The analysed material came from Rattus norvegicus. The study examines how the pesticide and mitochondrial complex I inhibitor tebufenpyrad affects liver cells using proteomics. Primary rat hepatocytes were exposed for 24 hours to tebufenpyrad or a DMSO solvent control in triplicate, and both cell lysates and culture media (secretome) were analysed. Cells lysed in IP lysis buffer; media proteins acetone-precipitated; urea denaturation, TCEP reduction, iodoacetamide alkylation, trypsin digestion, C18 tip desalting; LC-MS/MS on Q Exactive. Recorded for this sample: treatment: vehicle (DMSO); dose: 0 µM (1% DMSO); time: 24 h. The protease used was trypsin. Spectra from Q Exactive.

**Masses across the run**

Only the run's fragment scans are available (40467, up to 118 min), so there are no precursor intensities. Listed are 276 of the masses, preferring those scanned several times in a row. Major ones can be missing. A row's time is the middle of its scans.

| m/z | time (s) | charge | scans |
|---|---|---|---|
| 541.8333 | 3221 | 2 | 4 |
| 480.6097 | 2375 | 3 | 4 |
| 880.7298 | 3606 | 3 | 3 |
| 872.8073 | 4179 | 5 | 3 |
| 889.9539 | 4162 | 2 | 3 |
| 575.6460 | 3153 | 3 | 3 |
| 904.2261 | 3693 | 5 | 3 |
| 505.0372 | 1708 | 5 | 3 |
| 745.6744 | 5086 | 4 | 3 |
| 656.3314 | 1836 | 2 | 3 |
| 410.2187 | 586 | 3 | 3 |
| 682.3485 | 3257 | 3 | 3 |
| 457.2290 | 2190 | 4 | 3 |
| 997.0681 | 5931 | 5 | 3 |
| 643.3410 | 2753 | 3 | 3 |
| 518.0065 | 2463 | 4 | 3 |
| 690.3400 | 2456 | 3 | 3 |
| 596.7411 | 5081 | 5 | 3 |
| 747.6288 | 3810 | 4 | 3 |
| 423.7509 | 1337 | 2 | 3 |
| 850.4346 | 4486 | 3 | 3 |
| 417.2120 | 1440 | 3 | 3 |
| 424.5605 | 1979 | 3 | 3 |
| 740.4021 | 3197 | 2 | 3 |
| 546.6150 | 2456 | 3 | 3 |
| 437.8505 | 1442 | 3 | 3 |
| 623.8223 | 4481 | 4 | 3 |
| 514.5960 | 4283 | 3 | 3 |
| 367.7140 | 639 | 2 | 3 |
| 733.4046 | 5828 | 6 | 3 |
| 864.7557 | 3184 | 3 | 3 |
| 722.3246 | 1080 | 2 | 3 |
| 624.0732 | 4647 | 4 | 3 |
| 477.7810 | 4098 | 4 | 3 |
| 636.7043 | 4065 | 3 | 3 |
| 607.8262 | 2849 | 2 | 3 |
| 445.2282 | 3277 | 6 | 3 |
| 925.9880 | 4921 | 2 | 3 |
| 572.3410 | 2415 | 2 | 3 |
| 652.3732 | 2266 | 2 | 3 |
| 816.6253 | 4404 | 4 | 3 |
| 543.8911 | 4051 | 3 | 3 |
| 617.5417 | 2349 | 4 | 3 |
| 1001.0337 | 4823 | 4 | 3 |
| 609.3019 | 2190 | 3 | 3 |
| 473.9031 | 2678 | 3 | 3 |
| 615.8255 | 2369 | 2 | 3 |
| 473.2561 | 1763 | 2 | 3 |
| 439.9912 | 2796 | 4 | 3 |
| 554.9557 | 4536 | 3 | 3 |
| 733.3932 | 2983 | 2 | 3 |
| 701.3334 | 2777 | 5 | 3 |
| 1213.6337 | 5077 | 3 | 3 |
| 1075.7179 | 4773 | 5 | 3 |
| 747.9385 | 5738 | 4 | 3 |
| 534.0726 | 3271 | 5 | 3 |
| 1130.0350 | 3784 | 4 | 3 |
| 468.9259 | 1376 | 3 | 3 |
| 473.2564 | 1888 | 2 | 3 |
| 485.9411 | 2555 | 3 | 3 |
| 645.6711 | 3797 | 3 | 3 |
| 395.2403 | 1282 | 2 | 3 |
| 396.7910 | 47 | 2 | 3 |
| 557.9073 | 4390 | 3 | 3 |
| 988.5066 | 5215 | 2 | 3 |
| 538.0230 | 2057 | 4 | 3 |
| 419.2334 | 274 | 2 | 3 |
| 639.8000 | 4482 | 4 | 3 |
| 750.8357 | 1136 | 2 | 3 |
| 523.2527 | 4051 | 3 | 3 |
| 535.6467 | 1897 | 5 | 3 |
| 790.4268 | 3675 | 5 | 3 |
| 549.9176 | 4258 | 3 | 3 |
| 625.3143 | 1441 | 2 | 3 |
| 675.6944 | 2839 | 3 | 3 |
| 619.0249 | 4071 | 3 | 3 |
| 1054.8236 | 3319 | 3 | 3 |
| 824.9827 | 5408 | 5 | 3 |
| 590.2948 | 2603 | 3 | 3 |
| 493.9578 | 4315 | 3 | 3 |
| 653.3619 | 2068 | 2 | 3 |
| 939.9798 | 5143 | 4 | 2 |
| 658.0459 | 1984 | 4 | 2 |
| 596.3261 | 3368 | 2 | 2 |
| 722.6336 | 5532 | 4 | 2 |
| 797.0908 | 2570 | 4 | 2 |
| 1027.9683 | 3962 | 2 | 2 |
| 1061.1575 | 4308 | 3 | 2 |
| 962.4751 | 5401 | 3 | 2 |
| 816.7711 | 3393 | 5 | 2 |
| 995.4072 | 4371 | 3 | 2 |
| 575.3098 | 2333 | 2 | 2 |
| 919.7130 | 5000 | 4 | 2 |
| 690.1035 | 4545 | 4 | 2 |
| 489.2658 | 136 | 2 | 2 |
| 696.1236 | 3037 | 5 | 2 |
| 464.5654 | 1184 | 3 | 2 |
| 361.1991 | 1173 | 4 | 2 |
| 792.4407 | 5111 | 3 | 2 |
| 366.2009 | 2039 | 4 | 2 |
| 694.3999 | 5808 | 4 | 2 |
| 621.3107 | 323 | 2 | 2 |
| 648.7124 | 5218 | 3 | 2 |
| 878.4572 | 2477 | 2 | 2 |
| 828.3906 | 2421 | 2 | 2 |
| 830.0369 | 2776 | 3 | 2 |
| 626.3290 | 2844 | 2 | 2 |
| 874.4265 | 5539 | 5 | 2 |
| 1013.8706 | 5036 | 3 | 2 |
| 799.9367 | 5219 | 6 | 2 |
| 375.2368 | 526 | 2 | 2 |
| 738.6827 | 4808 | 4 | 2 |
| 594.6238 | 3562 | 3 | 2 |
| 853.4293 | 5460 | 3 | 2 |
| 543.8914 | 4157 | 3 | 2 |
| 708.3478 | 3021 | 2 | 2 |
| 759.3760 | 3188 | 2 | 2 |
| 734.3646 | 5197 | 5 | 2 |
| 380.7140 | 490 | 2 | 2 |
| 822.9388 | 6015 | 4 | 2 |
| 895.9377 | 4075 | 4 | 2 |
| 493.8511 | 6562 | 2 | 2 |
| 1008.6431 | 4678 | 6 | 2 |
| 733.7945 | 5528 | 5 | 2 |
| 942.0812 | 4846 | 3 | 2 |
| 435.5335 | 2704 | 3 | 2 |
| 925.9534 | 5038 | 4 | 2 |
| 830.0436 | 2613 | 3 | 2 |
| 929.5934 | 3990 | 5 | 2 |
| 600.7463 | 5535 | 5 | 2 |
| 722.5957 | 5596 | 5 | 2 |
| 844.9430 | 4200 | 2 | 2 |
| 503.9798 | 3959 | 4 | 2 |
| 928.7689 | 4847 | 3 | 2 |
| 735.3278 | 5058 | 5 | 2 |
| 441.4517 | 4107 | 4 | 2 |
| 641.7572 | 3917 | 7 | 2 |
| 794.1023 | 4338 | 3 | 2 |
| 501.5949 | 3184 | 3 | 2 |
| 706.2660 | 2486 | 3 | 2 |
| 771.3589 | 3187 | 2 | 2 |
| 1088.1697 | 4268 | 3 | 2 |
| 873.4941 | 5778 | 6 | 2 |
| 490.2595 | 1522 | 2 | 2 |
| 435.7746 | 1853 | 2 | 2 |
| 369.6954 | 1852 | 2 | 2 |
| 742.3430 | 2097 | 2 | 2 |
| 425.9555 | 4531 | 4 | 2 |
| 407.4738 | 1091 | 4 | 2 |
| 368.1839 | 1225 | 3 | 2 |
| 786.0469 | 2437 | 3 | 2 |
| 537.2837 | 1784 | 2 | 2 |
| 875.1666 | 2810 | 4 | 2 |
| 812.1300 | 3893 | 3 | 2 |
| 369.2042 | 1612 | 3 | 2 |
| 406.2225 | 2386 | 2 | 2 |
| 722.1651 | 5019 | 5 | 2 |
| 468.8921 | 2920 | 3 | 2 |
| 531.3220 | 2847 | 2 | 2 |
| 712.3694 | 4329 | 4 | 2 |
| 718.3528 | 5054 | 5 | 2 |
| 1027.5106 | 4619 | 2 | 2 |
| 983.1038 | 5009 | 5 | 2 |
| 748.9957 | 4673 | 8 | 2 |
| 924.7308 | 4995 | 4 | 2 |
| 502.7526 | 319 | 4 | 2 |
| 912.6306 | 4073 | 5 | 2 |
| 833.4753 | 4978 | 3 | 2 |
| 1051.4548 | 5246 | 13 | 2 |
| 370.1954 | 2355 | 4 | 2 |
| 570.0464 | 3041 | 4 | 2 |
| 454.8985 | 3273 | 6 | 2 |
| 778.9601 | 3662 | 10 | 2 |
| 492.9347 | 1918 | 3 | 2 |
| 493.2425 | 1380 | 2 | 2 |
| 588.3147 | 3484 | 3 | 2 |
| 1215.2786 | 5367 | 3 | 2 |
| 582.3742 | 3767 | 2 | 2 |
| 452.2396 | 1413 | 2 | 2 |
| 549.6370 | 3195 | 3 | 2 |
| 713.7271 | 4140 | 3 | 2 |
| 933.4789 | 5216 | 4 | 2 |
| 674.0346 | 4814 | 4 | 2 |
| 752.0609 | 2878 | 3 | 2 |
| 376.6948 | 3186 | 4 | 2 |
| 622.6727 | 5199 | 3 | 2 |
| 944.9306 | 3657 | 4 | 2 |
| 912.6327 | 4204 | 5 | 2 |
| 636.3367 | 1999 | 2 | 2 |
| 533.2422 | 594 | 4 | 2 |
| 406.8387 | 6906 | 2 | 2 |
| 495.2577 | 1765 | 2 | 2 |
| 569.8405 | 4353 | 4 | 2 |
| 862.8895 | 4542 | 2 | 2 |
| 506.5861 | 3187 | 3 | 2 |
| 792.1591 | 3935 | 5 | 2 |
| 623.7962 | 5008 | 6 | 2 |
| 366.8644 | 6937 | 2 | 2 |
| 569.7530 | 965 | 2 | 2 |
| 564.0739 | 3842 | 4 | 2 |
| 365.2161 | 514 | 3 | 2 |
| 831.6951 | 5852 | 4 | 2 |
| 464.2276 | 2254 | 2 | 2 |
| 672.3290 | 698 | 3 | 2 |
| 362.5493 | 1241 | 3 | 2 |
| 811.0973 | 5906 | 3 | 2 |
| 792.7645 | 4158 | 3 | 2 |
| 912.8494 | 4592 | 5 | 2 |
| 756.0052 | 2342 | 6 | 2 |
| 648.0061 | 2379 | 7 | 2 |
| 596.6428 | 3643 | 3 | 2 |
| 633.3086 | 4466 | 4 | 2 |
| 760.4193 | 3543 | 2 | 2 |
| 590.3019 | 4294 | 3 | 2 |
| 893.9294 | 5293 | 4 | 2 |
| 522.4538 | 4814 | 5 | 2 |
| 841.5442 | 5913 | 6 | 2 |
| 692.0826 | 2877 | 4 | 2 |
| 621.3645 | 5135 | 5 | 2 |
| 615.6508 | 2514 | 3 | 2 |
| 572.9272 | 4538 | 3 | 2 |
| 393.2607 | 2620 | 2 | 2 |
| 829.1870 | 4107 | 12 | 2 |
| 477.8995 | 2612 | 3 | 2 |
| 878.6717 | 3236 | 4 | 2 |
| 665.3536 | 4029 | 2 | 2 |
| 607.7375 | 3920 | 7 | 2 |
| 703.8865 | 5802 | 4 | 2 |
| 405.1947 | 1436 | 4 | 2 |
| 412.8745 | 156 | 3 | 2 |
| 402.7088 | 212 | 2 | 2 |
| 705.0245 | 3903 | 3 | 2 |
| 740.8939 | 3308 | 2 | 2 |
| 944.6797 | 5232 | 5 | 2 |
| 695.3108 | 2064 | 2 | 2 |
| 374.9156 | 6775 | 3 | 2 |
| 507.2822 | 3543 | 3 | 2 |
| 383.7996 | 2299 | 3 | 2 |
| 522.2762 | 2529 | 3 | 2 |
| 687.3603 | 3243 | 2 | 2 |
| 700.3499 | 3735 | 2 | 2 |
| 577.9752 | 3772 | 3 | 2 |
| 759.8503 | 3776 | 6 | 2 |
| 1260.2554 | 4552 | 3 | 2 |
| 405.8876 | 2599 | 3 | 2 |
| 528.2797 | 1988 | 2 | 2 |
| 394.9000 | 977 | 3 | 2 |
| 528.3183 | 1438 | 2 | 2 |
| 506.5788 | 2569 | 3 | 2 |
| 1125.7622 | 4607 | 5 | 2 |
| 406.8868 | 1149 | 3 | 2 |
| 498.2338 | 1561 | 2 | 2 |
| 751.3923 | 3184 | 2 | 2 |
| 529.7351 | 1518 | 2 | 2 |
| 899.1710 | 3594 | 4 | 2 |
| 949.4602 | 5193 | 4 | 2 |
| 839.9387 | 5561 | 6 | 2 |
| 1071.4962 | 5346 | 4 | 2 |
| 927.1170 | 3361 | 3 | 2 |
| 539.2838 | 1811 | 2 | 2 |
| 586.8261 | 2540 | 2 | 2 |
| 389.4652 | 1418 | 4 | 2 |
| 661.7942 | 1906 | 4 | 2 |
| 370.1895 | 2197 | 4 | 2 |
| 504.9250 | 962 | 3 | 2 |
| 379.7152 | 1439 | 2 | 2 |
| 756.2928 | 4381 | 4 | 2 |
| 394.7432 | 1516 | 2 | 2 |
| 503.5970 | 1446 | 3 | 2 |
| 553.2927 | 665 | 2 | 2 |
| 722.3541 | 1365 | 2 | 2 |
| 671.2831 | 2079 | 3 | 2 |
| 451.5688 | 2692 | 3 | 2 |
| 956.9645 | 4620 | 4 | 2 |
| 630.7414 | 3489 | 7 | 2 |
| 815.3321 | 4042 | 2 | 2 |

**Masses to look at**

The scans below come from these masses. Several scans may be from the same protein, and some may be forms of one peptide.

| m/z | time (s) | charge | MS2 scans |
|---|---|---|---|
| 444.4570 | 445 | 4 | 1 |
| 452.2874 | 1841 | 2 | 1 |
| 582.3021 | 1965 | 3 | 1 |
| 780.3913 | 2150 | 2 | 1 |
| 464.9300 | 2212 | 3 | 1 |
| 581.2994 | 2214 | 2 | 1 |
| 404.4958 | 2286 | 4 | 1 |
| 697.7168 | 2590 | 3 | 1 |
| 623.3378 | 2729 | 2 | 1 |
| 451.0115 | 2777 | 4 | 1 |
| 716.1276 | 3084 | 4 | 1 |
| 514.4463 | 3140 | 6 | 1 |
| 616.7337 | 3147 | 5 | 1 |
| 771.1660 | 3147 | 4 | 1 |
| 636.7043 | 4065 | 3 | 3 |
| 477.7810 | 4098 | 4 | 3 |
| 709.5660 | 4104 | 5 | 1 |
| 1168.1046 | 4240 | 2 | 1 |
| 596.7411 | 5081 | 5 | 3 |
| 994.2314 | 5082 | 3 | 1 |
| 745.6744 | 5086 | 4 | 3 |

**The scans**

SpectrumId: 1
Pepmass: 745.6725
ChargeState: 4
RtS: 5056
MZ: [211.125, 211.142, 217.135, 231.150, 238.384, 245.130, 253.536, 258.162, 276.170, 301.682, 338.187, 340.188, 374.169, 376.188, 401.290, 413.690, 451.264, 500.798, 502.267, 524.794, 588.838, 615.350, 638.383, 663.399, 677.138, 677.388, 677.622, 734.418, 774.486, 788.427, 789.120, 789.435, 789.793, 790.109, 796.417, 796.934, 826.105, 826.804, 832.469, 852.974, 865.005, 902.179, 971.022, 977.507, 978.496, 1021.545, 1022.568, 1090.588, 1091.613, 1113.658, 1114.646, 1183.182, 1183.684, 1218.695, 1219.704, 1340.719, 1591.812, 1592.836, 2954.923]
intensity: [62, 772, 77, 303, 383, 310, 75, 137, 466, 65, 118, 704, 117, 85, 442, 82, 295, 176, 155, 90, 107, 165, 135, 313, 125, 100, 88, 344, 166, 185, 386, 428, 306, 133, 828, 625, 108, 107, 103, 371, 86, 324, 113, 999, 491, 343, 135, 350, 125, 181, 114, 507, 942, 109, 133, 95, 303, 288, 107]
Peak labels: 401.290 [y3]; 734.418 [y6]; 977.507 [y8]; 1090.588 [y9]; 1218.695 [y10]; 796.417 [y13++]; 852.974 [y14++]; 971.022 [y16++]; 1021.545 [y17++]; 1183.182 [y20++]; 789.120 [y20+++]; 902.179 [y23+++]; 276.170 [b2]; 615.350 [b5]; 588.838 [b10++]; 638.383 [b11++]; 258.162 [b2-H2O]; 1114.646 [b19-H2O++]; 340.188 [int PLE]; 374.169 [int PFE]; 376.188 [int FDL]; 451.264 [int ITHV]; 502.267 [int PFEK]; 1183.684 [y20++ isotope]; 1219.704 [y10 isotope]
Rank 1: KFPLEPLITHVLPFEKINEAFDLLR - firm, 99%

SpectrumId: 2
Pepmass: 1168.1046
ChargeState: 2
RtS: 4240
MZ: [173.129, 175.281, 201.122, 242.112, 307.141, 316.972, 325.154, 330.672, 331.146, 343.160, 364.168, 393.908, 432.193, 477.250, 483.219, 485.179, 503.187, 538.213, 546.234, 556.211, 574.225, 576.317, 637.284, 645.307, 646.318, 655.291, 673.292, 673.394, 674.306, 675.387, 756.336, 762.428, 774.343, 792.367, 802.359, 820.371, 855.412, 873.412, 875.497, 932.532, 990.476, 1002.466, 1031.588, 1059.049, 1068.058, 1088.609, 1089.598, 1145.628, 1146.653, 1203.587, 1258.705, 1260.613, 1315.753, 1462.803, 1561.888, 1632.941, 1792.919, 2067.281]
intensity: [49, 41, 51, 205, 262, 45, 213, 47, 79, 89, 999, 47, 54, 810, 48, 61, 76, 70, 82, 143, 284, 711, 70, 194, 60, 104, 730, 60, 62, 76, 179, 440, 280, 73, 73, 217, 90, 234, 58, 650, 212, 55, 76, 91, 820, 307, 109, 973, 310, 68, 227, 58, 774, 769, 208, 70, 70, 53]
Peak labels: 307.141 [y2]; 364.168 [y3]; 477.250 [y4]; 576.317 [y5]; 675.387 [y6]; 762.428 [y7]; 875.497 [y8]; 932.532 [y9]; 1031.588 [y10]; 1088.609 [y11]; 1145.628 [y12]; 1258.705 [y13]; 1315.753 [y14]; 1462.803 [y15]; 1561.888 [y16]; 1632.941 [y17]; 1792.919 [y18]; 1068.058 [y22++]; 201.122 [b2]; 774.343 [b8]; 873.412 [b9]; 1059.049 [y22-H2O++]; 756.336 [b8-H2O]; 855.412 [b9-H2O]; 1002.466 [b10-H2O]; 173.129 [a2]; 242.112 [int PGS]; 331.146 [int C[+57.0215]AV]; 343.160 [int TPGS]; 432.193 [int TC[+57.0215]AV]; 574.225 [int PGSTC[+57.0215]A]
Rank 1: VTPGSTC[+57.0215]AVFGLGGVGLSVVIGC[+57.0215]K - good, 90%

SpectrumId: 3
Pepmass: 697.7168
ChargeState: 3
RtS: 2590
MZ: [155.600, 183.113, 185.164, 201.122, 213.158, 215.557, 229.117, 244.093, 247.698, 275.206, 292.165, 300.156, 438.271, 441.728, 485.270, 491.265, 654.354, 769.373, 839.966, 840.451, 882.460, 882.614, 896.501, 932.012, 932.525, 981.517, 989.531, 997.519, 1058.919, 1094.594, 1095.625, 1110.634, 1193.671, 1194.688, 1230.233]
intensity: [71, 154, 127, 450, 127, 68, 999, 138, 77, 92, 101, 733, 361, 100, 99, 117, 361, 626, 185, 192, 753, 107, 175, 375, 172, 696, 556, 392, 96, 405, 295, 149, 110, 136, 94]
Peak labels: 275.206 [y2]; 438.271 [y3]; 654.354 [y5]; 769.373 [y6]; 882.460 [y7]; 441.728 [y7++]; 981.517 [y8]; 491.265 [y8++]; 1094.594 [y9]; 1193.671 [y10]; 839.966 [y14++]; 896.501 [y15++]; 932.012 [y16++]; 989.531 [y17++]; 229.117 [b2]; 300.156 [b3]; 997.519 [b9]; 1110.634 [b10]; 201.122 [a2]; 185.164 [int VL-CO]; 213.158 [int VL]; 244.093 [int NE]; 292.165 [int YK]
Rank 1: IDALNENKVLVLDTDYKK - firm, 99%

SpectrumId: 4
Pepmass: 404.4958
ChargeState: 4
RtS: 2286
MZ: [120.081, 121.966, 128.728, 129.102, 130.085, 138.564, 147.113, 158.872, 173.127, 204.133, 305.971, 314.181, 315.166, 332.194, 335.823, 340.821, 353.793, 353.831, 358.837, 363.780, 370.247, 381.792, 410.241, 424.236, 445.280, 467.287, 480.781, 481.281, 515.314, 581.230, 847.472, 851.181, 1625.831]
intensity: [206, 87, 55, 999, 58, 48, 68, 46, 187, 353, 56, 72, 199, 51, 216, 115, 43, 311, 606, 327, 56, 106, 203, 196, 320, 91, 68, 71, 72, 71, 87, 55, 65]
Peak labels: 147.113 [y1]; 204.133 [y2]; 332.194 [y3]; 445.280 [y4]; 370.247 [b3]; 847.472 [b7]; 424.236 [b7++]; 480.781 [b8++]; 129.102 [y1-H2O]; 130.085 [y1-NH3]; 314.181 [y3-H2O]; 315.166 [y3-NH3]; 481.281 [b8++ isotope]
Rank 1: IKQKGEYLPLLQGK - firm, 99%

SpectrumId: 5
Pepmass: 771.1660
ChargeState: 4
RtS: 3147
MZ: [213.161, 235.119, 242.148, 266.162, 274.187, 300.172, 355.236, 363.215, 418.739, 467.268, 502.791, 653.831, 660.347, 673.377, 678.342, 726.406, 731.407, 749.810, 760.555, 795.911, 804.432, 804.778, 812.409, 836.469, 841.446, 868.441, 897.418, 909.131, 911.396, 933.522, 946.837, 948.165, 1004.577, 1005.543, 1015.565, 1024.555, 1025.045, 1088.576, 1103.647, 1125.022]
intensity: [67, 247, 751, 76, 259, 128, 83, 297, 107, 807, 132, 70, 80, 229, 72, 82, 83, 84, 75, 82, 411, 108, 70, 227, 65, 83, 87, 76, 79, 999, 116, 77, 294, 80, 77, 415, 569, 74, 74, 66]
Peak labels: 274.187 [y2]; 836.469 [y7]; 418.739 [y7++]; 933.522 [y8]; 467.268 [y8++]; 1004.577 [y9]; 502.791 [y9++]; 1103.647 [y10]; 673.377 [y12++]; 1024.555 [y18++]; 1088.576 [y19++]; 909.131 [y23+++]; 946.837 [y24+++]; 242.148 [b3]; 355.236 [b4]; 213.161 [int VL]; 235.119 [int PH]; 266.162 [int HK]; 300.172 [int LW]; 363.215 [int PHK]; 660.347 [int PPKAHE]
Rank 1: AAVLWEPHKPFTIEDIEVAPPKAHEVR isolated at M+2 - good, 90%

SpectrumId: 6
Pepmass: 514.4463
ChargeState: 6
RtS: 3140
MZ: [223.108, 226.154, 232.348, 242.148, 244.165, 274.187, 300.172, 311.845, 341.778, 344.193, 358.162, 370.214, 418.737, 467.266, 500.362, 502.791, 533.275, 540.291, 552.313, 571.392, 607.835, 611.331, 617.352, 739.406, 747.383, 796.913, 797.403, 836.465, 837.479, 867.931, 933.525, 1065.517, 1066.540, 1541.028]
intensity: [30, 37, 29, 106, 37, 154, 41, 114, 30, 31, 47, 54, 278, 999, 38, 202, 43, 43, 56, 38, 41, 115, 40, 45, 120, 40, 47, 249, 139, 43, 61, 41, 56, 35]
Peak labels: 274.187 [y2]; 540.291 [y4]; 611.331 [y5]; 739.406 [y6]; 370.214 [y6++]; 836.465 [y7]; 418.737 [y7++]; 933.525 [y8]; 467.266 [y8++]; 311.845 [y8+++]; 502.791 [y9++]; 552.313 [y10++]; 242.148 [b3]; 867.931 [b15++]; 607.835 [y11-H2O++]; 226.154 [int KP]; 358.162 [int IED]
Rank 1: AAVLWEPHKPFTIEDIEVAPPKAHEVR isolated at M+2 - good, 90%

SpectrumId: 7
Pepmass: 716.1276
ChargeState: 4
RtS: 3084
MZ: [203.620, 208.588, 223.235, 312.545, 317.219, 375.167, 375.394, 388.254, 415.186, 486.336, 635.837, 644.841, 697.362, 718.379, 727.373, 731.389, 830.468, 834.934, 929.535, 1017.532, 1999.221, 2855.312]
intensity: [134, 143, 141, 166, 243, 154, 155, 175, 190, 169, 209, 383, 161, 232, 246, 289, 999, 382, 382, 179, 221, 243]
Peak labels: 317.219 [y3]; 388.254 [y4]; 731.389 [y7]; 830.468 [y8]; 929.535 [y9]; 727.373 [b13++]; 834.934 [b15++]; 644.841 [b12-H2O++]; 718.379 [b13-H2O++]
Rank 1: GKPIHHFISTSTFSQYTVVDDIAVAK - good, 90%

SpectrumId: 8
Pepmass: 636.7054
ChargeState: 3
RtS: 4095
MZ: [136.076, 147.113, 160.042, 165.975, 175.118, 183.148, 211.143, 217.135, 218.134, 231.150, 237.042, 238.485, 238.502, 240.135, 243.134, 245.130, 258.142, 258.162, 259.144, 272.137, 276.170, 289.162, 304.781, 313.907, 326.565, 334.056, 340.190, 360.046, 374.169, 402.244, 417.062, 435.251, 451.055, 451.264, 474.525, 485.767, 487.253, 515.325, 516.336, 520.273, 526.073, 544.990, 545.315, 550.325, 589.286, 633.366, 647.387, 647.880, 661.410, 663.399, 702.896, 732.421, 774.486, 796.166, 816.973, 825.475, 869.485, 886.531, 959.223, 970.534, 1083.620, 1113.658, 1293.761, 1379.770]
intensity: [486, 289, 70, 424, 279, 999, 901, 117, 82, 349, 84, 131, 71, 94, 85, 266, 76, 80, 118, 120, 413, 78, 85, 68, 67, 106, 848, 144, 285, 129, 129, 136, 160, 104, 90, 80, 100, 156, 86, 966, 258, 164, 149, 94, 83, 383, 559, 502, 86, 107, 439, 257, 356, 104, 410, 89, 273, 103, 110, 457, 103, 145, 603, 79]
Against scan 1, this peptide measures about 1071.57 Da lighter. Recurring here: that scan's b2. Moved by the same mass, divided by the ion's charge: that scan's y16++ to 435.251 (y7++ here), y17++ to 485.767 (y8++ here), y20++ to 647.387 (y11++ here).
Peak labels: 147.113 [y1]; 520.273 [y4]; 633.366 [y5]; 732.421 [y6]; 869.485 [y7]; 435.251 [y7++]; 970.534 [y8]; 485.767 [y8++]; 1083.620 [y9]; 1293.761 [y11]; 647.387 [y11++]; 276.170 [b2]; 825.475 [b7]; 816.973 [b14++]; 258.142 [y2-H2O]; 702.896 [y12-H2O++]; 258.162 [b2-H2O]; 259.144 [b2-NH3]; 374.169 [int PFE]; 451.264 [int ITHV]; 487.253 [int FPLE]; 550.325 [int PLEPL]
Rank 1: KFPLEPLITHVLPFEK - firm, 99%

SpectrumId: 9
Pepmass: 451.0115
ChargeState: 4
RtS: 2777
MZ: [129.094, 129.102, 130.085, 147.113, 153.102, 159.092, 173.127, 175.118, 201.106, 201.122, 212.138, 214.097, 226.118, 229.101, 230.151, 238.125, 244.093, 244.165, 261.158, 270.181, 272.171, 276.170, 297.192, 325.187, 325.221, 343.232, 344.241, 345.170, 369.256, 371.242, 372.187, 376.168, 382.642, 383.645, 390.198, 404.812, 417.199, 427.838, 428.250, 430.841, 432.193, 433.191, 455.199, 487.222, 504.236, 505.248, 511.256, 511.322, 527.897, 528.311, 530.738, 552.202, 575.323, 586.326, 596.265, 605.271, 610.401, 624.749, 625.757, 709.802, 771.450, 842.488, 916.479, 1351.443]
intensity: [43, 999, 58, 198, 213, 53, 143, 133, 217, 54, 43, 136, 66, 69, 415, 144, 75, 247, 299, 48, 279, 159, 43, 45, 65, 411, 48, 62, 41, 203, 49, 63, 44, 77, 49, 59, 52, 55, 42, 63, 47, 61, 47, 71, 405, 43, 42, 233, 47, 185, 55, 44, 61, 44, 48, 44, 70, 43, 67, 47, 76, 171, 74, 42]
Peak labels: 147.113 [y1]; 261.158 [y2]; 390.198 [y3]; 504.236 [y4]; 916.479 [y8]; 230.151 [b2]; 343.232 [b3]; 511.322 [b5]; 610.401 [b6]; 129.102 [y1-H2O]; 130.085 [y1-NH3]; 372.187 [y3-H2O]; 487.222 [y4-NH3]; 212.138 [b2-H2O]; 325.221 [b3-H2O]; 297.192 [b6-NH3++]; 428.250 [int KIDA]
Rank 1: TKIPAVFKIDALNENK - firm, 99%

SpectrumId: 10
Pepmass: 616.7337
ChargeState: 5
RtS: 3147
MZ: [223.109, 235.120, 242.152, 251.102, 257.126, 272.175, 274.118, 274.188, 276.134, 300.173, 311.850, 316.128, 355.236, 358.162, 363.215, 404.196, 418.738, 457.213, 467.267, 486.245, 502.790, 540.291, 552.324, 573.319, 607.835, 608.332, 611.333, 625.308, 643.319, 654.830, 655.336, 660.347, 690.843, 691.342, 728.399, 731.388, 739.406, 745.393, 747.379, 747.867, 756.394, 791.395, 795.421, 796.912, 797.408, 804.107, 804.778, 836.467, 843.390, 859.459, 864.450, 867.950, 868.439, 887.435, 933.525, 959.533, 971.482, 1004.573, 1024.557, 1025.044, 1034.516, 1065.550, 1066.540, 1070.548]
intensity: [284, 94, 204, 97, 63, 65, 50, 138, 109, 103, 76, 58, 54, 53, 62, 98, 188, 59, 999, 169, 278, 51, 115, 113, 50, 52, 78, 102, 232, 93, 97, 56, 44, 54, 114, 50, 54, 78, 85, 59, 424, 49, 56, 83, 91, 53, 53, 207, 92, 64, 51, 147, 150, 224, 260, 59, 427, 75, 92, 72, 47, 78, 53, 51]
Peak labels: 274.188 [y2]; 540.291 [y4]; 611.333 [y5]; 739.406 [y6]; 836.467 [y7]; 418.738 [y7++]; 933.525 [y8]; 467.267 [y8++]; 311.850 [y8+++]; 1004.573 [y9]; 502.790 [y9++]; 552.324 [y10++]; 795.421 [y14++]; 1024.557 [y18++]; 804.107 [y21+++]; 242.152 [b3]; 355.236 [b4]; 867.950 [b15++]; 607.835 [y11-H2O++]; 608.332 [y11-NH3++]; 1065.550 [b19-NH3++]; 235.120 [int PH]; 272.175 [int LW-CO]; 300.173 [int LW]; 316.128 [int WE]; 358.162 [int IED]; 363.215 [int PHK]; 660.347 [int PPKAHE]
Rank 1: AAVLWEPHKPFTIEDIEVAPPKAHEVR - firm, 99%

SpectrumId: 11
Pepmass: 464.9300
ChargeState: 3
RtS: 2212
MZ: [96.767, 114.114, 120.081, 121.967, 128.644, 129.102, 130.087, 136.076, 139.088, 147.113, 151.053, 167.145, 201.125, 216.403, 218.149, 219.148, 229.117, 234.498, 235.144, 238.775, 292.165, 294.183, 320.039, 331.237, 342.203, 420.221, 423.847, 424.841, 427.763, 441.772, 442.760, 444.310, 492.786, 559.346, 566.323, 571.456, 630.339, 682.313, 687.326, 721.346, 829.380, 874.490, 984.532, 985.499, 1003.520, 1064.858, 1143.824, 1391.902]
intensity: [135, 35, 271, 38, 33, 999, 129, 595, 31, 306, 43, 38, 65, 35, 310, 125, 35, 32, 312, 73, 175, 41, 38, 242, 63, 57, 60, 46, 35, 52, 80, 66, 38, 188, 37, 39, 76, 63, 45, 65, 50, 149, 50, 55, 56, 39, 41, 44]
Peak labels: 147.113 [y1]; 218.149 [y2]; 331.237 [y3]; 444.310 [y4]; 559.346 [y5]; 874.490 [y8]; 721.346 [b6]; 129.102 [y1-H2O]; 130.087 [y1-NH3]; 201.125 [y2-NH3]; 984.532 [y9-H2O]; 235.144 [a2]; 229.117 [int DL]; 292.165 [int YK]; 342.203 [int LDI]; 420.221 [int YKQ]; 136.076 [imm. Y]
Rank 1: VYKQSDLDILAK - firm, 99%

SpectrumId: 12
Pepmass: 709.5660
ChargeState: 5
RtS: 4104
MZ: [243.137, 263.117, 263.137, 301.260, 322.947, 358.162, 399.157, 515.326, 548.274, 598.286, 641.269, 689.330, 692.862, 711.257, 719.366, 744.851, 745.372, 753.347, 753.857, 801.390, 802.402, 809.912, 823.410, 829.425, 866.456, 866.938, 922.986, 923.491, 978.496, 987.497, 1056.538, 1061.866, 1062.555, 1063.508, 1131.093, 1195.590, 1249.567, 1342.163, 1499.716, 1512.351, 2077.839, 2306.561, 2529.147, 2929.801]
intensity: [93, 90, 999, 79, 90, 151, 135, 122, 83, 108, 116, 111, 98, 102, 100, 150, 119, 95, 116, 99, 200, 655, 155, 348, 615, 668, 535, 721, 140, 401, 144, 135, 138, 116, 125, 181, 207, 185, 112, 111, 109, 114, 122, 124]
Peak labels: 1249.567 [y10]; 689.330 [y11++]; 809.912 [y13++]; 866.456 [y14++]; 922.986 [y15++]; 987.497 [y16++]; 1342.163 [y23++]; 263.137 [b2]; 745.372 [y6-H2O]; 802.402 [y7-H2O]; 744.851 [y12-NH3++]; 801.390 [y13-NH3++]; 978.496 [y16-H2O++]; 358.162 [int VEE]; 923.491 [y15++ isotope]
Rank 1: VYVEELKPTPEGDLEILLQKWENGEC[+57.0215]AQKK - good, 90%

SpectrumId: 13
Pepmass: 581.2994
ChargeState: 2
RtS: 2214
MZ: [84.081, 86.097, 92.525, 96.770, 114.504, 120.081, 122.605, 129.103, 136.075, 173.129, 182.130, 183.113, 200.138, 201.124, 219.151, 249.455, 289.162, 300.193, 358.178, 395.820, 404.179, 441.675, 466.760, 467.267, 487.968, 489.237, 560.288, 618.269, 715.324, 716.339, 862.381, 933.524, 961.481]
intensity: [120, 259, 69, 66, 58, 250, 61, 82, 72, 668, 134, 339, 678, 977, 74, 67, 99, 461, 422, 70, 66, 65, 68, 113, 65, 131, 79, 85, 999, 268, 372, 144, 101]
Peak labels: 289.162 [y2]; 489.237 [y4]; 715.324 [y6]; 358.178 [y6++]; 961.481 [y8]; 201.124 [b2]; 300.193 [b3]; 183.113 [b2-H2O]; 173.129 [a2]; 86.097 [imm. L/I]; 120.081 [imm. F]
Rank 1: SLVFPEAENR - firm, 98%

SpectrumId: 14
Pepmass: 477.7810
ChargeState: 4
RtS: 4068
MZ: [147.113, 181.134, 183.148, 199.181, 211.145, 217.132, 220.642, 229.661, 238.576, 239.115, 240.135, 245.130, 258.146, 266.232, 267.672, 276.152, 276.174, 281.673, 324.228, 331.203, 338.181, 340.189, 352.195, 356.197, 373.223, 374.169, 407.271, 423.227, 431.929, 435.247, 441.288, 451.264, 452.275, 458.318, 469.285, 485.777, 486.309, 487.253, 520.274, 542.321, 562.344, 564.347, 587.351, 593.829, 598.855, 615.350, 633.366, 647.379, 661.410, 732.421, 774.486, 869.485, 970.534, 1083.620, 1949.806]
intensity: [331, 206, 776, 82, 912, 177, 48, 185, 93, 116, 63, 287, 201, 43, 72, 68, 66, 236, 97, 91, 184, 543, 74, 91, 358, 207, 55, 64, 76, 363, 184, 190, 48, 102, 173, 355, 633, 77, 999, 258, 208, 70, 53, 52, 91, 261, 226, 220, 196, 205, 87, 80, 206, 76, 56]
Same neutral mass as scan 8, at another charge and at about the same time. The peaks in common include that scan's y5, y6, y7, y7++, y8, y8++, y9 and y11++.
Peak labels: 147.113 [y1]; 276.152 [y2]; 423.227 [y3]; 520.274 [y4]; 633.366 [y5]; 732.421 [y6]; 869.485 [y7]; 435.247 [y7++]; 970.534 [y8]; 485.777 [y8++]; 1083.620 [y9]; 542.321 [y9++]; 598.855 [y10++]; 647.379 [y11++]; 431.929 [y11+++]; 276.174 [b2]; 373.223 [b3]; 486.309 [b4]; 615.350 [b5]; 258.146 [y2-H2O]; 356.197 [b3-NH3]; 469.285 [b4-NH3]; 587.351 [a5]; 183.148 [int PL-CO]; 211.145 [int PL]; 217.132 [int FP-CO]; 239.115 [int TH]; 245.130 [int FP]; 324.228 [int PLI]; 338.181 [int THV]; 340.189 [int PLE]; 352.195 [int ITH]; 374.169 [int PFE]; 451.264 [int ITHV]; 487.253 [int FPLE]
Rank 1: KFPLEPLITHVLPFEK - firm, 99%

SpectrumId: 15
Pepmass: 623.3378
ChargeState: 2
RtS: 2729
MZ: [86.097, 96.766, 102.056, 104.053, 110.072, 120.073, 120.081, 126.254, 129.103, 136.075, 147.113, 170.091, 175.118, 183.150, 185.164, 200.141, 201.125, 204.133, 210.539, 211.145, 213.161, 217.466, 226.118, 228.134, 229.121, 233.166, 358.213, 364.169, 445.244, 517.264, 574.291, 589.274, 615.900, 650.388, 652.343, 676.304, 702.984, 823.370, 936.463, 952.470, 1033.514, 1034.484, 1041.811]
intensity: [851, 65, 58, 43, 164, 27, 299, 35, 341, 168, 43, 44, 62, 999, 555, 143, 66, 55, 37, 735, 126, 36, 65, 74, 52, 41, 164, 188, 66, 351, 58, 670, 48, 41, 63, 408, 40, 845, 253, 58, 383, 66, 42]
Peak labels: 147.113 [y1]; 204.133 [y2]; 364.169 [y3]; 589.274 [y5]; 676.304 [y6]; 823.370 [y7]; 936.463 [y8]; 1033.514 [y9]; 517.264 [y9++]; 213.161 [b2]; 129.103 [y1-H2O]; 185.164 [a2]; 183.150 [int IP-CO]; 211.145 [int IP]; 226.118 [int PQ]; 358.213 [int PLF]; 445.244 [int PLFS]; 86.097 [imm. L/I]; 120.081 [imm. F]
Rank 1: VIPLFSPQC[+57.0215]GK - firm, 99%

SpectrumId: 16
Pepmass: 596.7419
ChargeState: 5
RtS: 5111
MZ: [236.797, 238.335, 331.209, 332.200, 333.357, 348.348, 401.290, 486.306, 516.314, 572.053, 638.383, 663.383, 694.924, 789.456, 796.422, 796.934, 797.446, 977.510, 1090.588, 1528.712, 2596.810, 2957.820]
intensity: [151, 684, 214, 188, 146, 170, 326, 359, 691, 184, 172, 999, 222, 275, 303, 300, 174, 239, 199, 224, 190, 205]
The same neutral mass as scan 1, in a different charge state. Recurring here: scan 1's b11++, y3, y8, y9 and y13++.
Peak labels: 401.290 [y3]; 516.314 [y4]; 663.383 [y5]; 332.200 [y5++]; 977.510 [y8]; 1090.588 [y9]; 796.422 [y13++]; 486.306 [b4]; 638.383 [b11++]; 694.924 [b12++]
Rank 1: KFPLEPLITHVLPFEKINEAFDLLR - good, 90%

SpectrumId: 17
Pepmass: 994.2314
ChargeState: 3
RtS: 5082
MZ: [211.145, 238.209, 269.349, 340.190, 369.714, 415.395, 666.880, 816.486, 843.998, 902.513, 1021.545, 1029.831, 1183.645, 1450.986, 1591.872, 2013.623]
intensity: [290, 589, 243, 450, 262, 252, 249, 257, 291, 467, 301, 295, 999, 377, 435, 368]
Peak labels: -
Rank 1: no reliable match

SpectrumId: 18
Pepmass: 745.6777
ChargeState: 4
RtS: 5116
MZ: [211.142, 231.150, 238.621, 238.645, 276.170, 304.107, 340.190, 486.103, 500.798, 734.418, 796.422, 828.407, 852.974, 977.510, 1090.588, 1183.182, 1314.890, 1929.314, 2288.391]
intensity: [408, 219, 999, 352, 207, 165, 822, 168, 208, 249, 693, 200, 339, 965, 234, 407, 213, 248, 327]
Same neutral mass as scan 16, at another charge and at about the same time. Recurring here: that scan's y8, y9 and y13++.
Peak labels: 734.418 [y6]; 977.510 [y8]; 1090.588 [y9]; 796.422 [y13++]; 852.974 [y14++]; 1183.182 [y20++]; 276.170 [b2]; 211.142 [int PL]
Rank 1: KFPLEPLITHVLPFEKINEAFDLLR - good, 90%

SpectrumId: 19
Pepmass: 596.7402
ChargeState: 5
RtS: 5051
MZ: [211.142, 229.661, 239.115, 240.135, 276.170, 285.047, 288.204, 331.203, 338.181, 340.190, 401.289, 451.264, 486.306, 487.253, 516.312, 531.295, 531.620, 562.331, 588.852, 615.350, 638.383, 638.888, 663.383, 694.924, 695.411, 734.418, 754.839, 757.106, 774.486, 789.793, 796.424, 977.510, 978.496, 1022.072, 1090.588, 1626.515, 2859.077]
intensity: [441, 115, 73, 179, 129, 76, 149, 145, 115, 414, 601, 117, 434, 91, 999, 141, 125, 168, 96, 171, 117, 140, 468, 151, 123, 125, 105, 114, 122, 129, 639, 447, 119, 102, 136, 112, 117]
Same neutral mass as scan 1, at another charge and at about the same time. The peaks in common include that scan's b5, b10++, b11++, y3, y6, y8, y9 and y13++.
Peak labels: 288.204 [y2]; 401.289 [y3]; 516.312 [y4]; 663.383 [y5]; 734.418 [y6]; 977.510 [y8]; 1090.588 [y9]; 796.424 [y13++]; 531.295 [y13+++]; 276.170 [b2]; 486.306 [b4]; 615.350 [b5]; 588.852 [b10++]; 638.383 [b11++]; 694.924 [b12++]; 211.142 [int PL]; 239.115 [int TH]; 338.181 [int THV]; 340.190 [int PLE]; 451.264 [int ITHV]; 487.253 [int FPLE]; 562.331 [int PLITH]; 638.888 [b11++ isotope]
Rank 1: KFPLEPLITHVLPFEKINEAFDLLR - firm, 99%

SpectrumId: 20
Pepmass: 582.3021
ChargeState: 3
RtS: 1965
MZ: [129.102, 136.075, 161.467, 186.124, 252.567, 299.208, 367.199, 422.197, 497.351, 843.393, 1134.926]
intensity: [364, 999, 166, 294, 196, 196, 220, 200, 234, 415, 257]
Peak labels: 367.199 [y3]; 843.393 [y7]; 422.197 [y7++]; 186.124 [b2]; 299.208 [b3]; 497.351 [b5]; 129.102 [y1-H2O]; 136.075 [imm. Y]
Rank 1: GKIVVYNQPYTDYGK - good, 90%

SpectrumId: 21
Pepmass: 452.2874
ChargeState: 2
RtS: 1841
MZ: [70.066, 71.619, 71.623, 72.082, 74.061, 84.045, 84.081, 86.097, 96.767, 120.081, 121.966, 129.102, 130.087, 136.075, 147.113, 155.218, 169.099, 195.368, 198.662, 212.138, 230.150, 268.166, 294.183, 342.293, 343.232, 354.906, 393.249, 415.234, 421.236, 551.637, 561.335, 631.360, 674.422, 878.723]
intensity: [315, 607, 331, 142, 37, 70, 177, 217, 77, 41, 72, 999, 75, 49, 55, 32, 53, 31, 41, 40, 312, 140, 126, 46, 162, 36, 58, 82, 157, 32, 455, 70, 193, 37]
Against scan 9, the neutral mass is about 897.46 Da lighter. Shared peaks include scan 9's b2, b3 and y1.
Peak labels: 147.113 [y1]; 294.183 [y2]; 393.249 [y3]; 561.335 [y5]; 674.422 [y6]; 230.150 [b2]; 343.232 [b3]; 129.102 [y1-H2O]; 130.087 [y1-NH3]; 212.138 [b2-H2O]; 74.061 [a1]; 169.099 [int PA]; 268.166 [int PAV]; 415.234 [int PAVF]; 70.066 [imm. P]; 72.082 [imm. V]; 84.081 [imm. K-NH3]; 86.097 [imm. L/I]; 120.081 [imm. F]
Rank 1: TKIPAVFK - firm, 99%

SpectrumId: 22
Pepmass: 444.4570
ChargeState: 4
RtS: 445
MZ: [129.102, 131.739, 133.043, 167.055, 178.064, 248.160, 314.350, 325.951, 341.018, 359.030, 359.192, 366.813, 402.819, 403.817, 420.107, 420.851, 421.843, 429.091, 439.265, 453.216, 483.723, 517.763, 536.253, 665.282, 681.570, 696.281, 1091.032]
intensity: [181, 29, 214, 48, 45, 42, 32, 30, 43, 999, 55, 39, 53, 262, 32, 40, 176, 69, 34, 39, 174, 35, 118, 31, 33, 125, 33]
Peak labels: 248.160 [y2]; 536.253 [y4]; 696.281 [y5]; 483.723 [b8++]; 129.102 [y1-H2O]; 359.192 [y3-NH3]; 133.043 [imm. C(cam)]
Rank 1: IC[+57.0215]KHPESNLC[+57.0215]C[+57.0215]QTK - good, 90%

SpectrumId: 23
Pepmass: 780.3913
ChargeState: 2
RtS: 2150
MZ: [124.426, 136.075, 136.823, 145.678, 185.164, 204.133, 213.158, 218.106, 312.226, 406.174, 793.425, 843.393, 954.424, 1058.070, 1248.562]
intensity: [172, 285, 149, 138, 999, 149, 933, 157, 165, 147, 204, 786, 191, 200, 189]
Peak labels: 204.133 [y2]; 213.158 [b2]; 312.226 [b3]; 185.164 [a2]; 136.075 [imm. Y]
Rank 1: IVVYNQPYTDYGK - good, 90%

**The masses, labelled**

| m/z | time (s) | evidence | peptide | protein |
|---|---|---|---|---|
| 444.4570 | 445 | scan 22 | IC[+57.0215]KHPESNLC[+57.0215]C[+57.0215]QTK | Adh1 |
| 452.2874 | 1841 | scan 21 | TKIPAVFK | LGB of Bos taurus, a contaminant |
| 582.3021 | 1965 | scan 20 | GKIVVYNQPYTDYGK | Cpq |
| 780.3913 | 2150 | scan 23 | IVVYNQPYTDYGK | Cpq |
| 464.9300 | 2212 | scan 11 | VYKQSDLDILAK | Otc |
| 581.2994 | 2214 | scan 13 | SLVFPEAENR | Otc |
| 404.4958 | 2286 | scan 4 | IKQKGEYLPLLQGK | Otc |
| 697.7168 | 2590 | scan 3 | IDALNENKVLVLDTDYKK | LGB of Bos taurus, a contaminant |
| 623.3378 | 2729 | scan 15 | VIPLFSPQC[+57.0215]GK | Adh1 |
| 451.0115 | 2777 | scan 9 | TKIPAVFKIDALNENK | LGB of Bos taurus, a contaminant |
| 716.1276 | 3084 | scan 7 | GKPIHHFISTSTFSQYTVVDDIAVAK | Adh1 |
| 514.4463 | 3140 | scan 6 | AAVLWEPHKPFTIEDIEVAPPKAHEVR isolated at M+2 | Adh1 |
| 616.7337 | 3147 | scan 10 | AAVLWEPHKPFTIEDIEVAPPKAHEVR | Adh1 |
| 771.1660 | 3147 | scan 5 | AAVLWEPHKPFTIEDIEVAPPKAHEVR isolated at M+2 | Adh1 |
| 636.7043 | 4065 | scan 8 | KFPLEPLITHVLPFEK | Adh1 |
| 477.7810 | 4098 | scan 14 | KFPLEPLITHVLPFEK | Adh1 |
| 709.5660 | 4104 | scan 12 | VYVEELKPTPEGDLEILLQKWENGEC[+57.0215]AQKK | LGB of Bos taurus, a contaminant |
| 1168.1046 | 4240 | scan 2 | VTPGSTC[+57.0215]AVFGLGGVGLSVVIGC[+57.0215]K | Adh1 |
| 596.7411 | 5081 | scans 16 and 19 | KFPLEPLITHVLPFEKINEAFDLLR | Adh1 |
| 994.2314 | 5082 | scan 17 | unknown | - |
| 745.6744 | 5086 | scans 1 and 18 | KFPLEPLITHVLPFEKINEAFDLLR | Adh1 |

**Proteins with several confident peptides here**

- Scans 1, 2, 5, 6, 7, 8, 10, 14, 15, 16, 18, 19 and 22: 7 peptides of Alcohol dehydrogenase 1 (Adh1, P06757). These scans cover residues 12-38, 90-100, 103-116, 136-161, 191-214 and 341-365 of its 376 residues.
- Scans 3, 9, 12 and 21: 4 peptides of Beta-lactoglobulin (LGB, P02754, Bos taurus), a common contaminant. These scans cover residues 57-86 and 92-117 of its 178 residues.
- Scans 4, 11 and 13: 3 peptides of Ornithine transcarbamylase, mitochondrial (Otc, P00481). These scans cover residues 67-80, 142-153 and 321-330 of its 354 residues.
- Scans 20 and 23: 2 peptides of Carboxypeptidase Q (Cpq, Q6IRK9). These scans cover residues 168-182 of its 472 residues.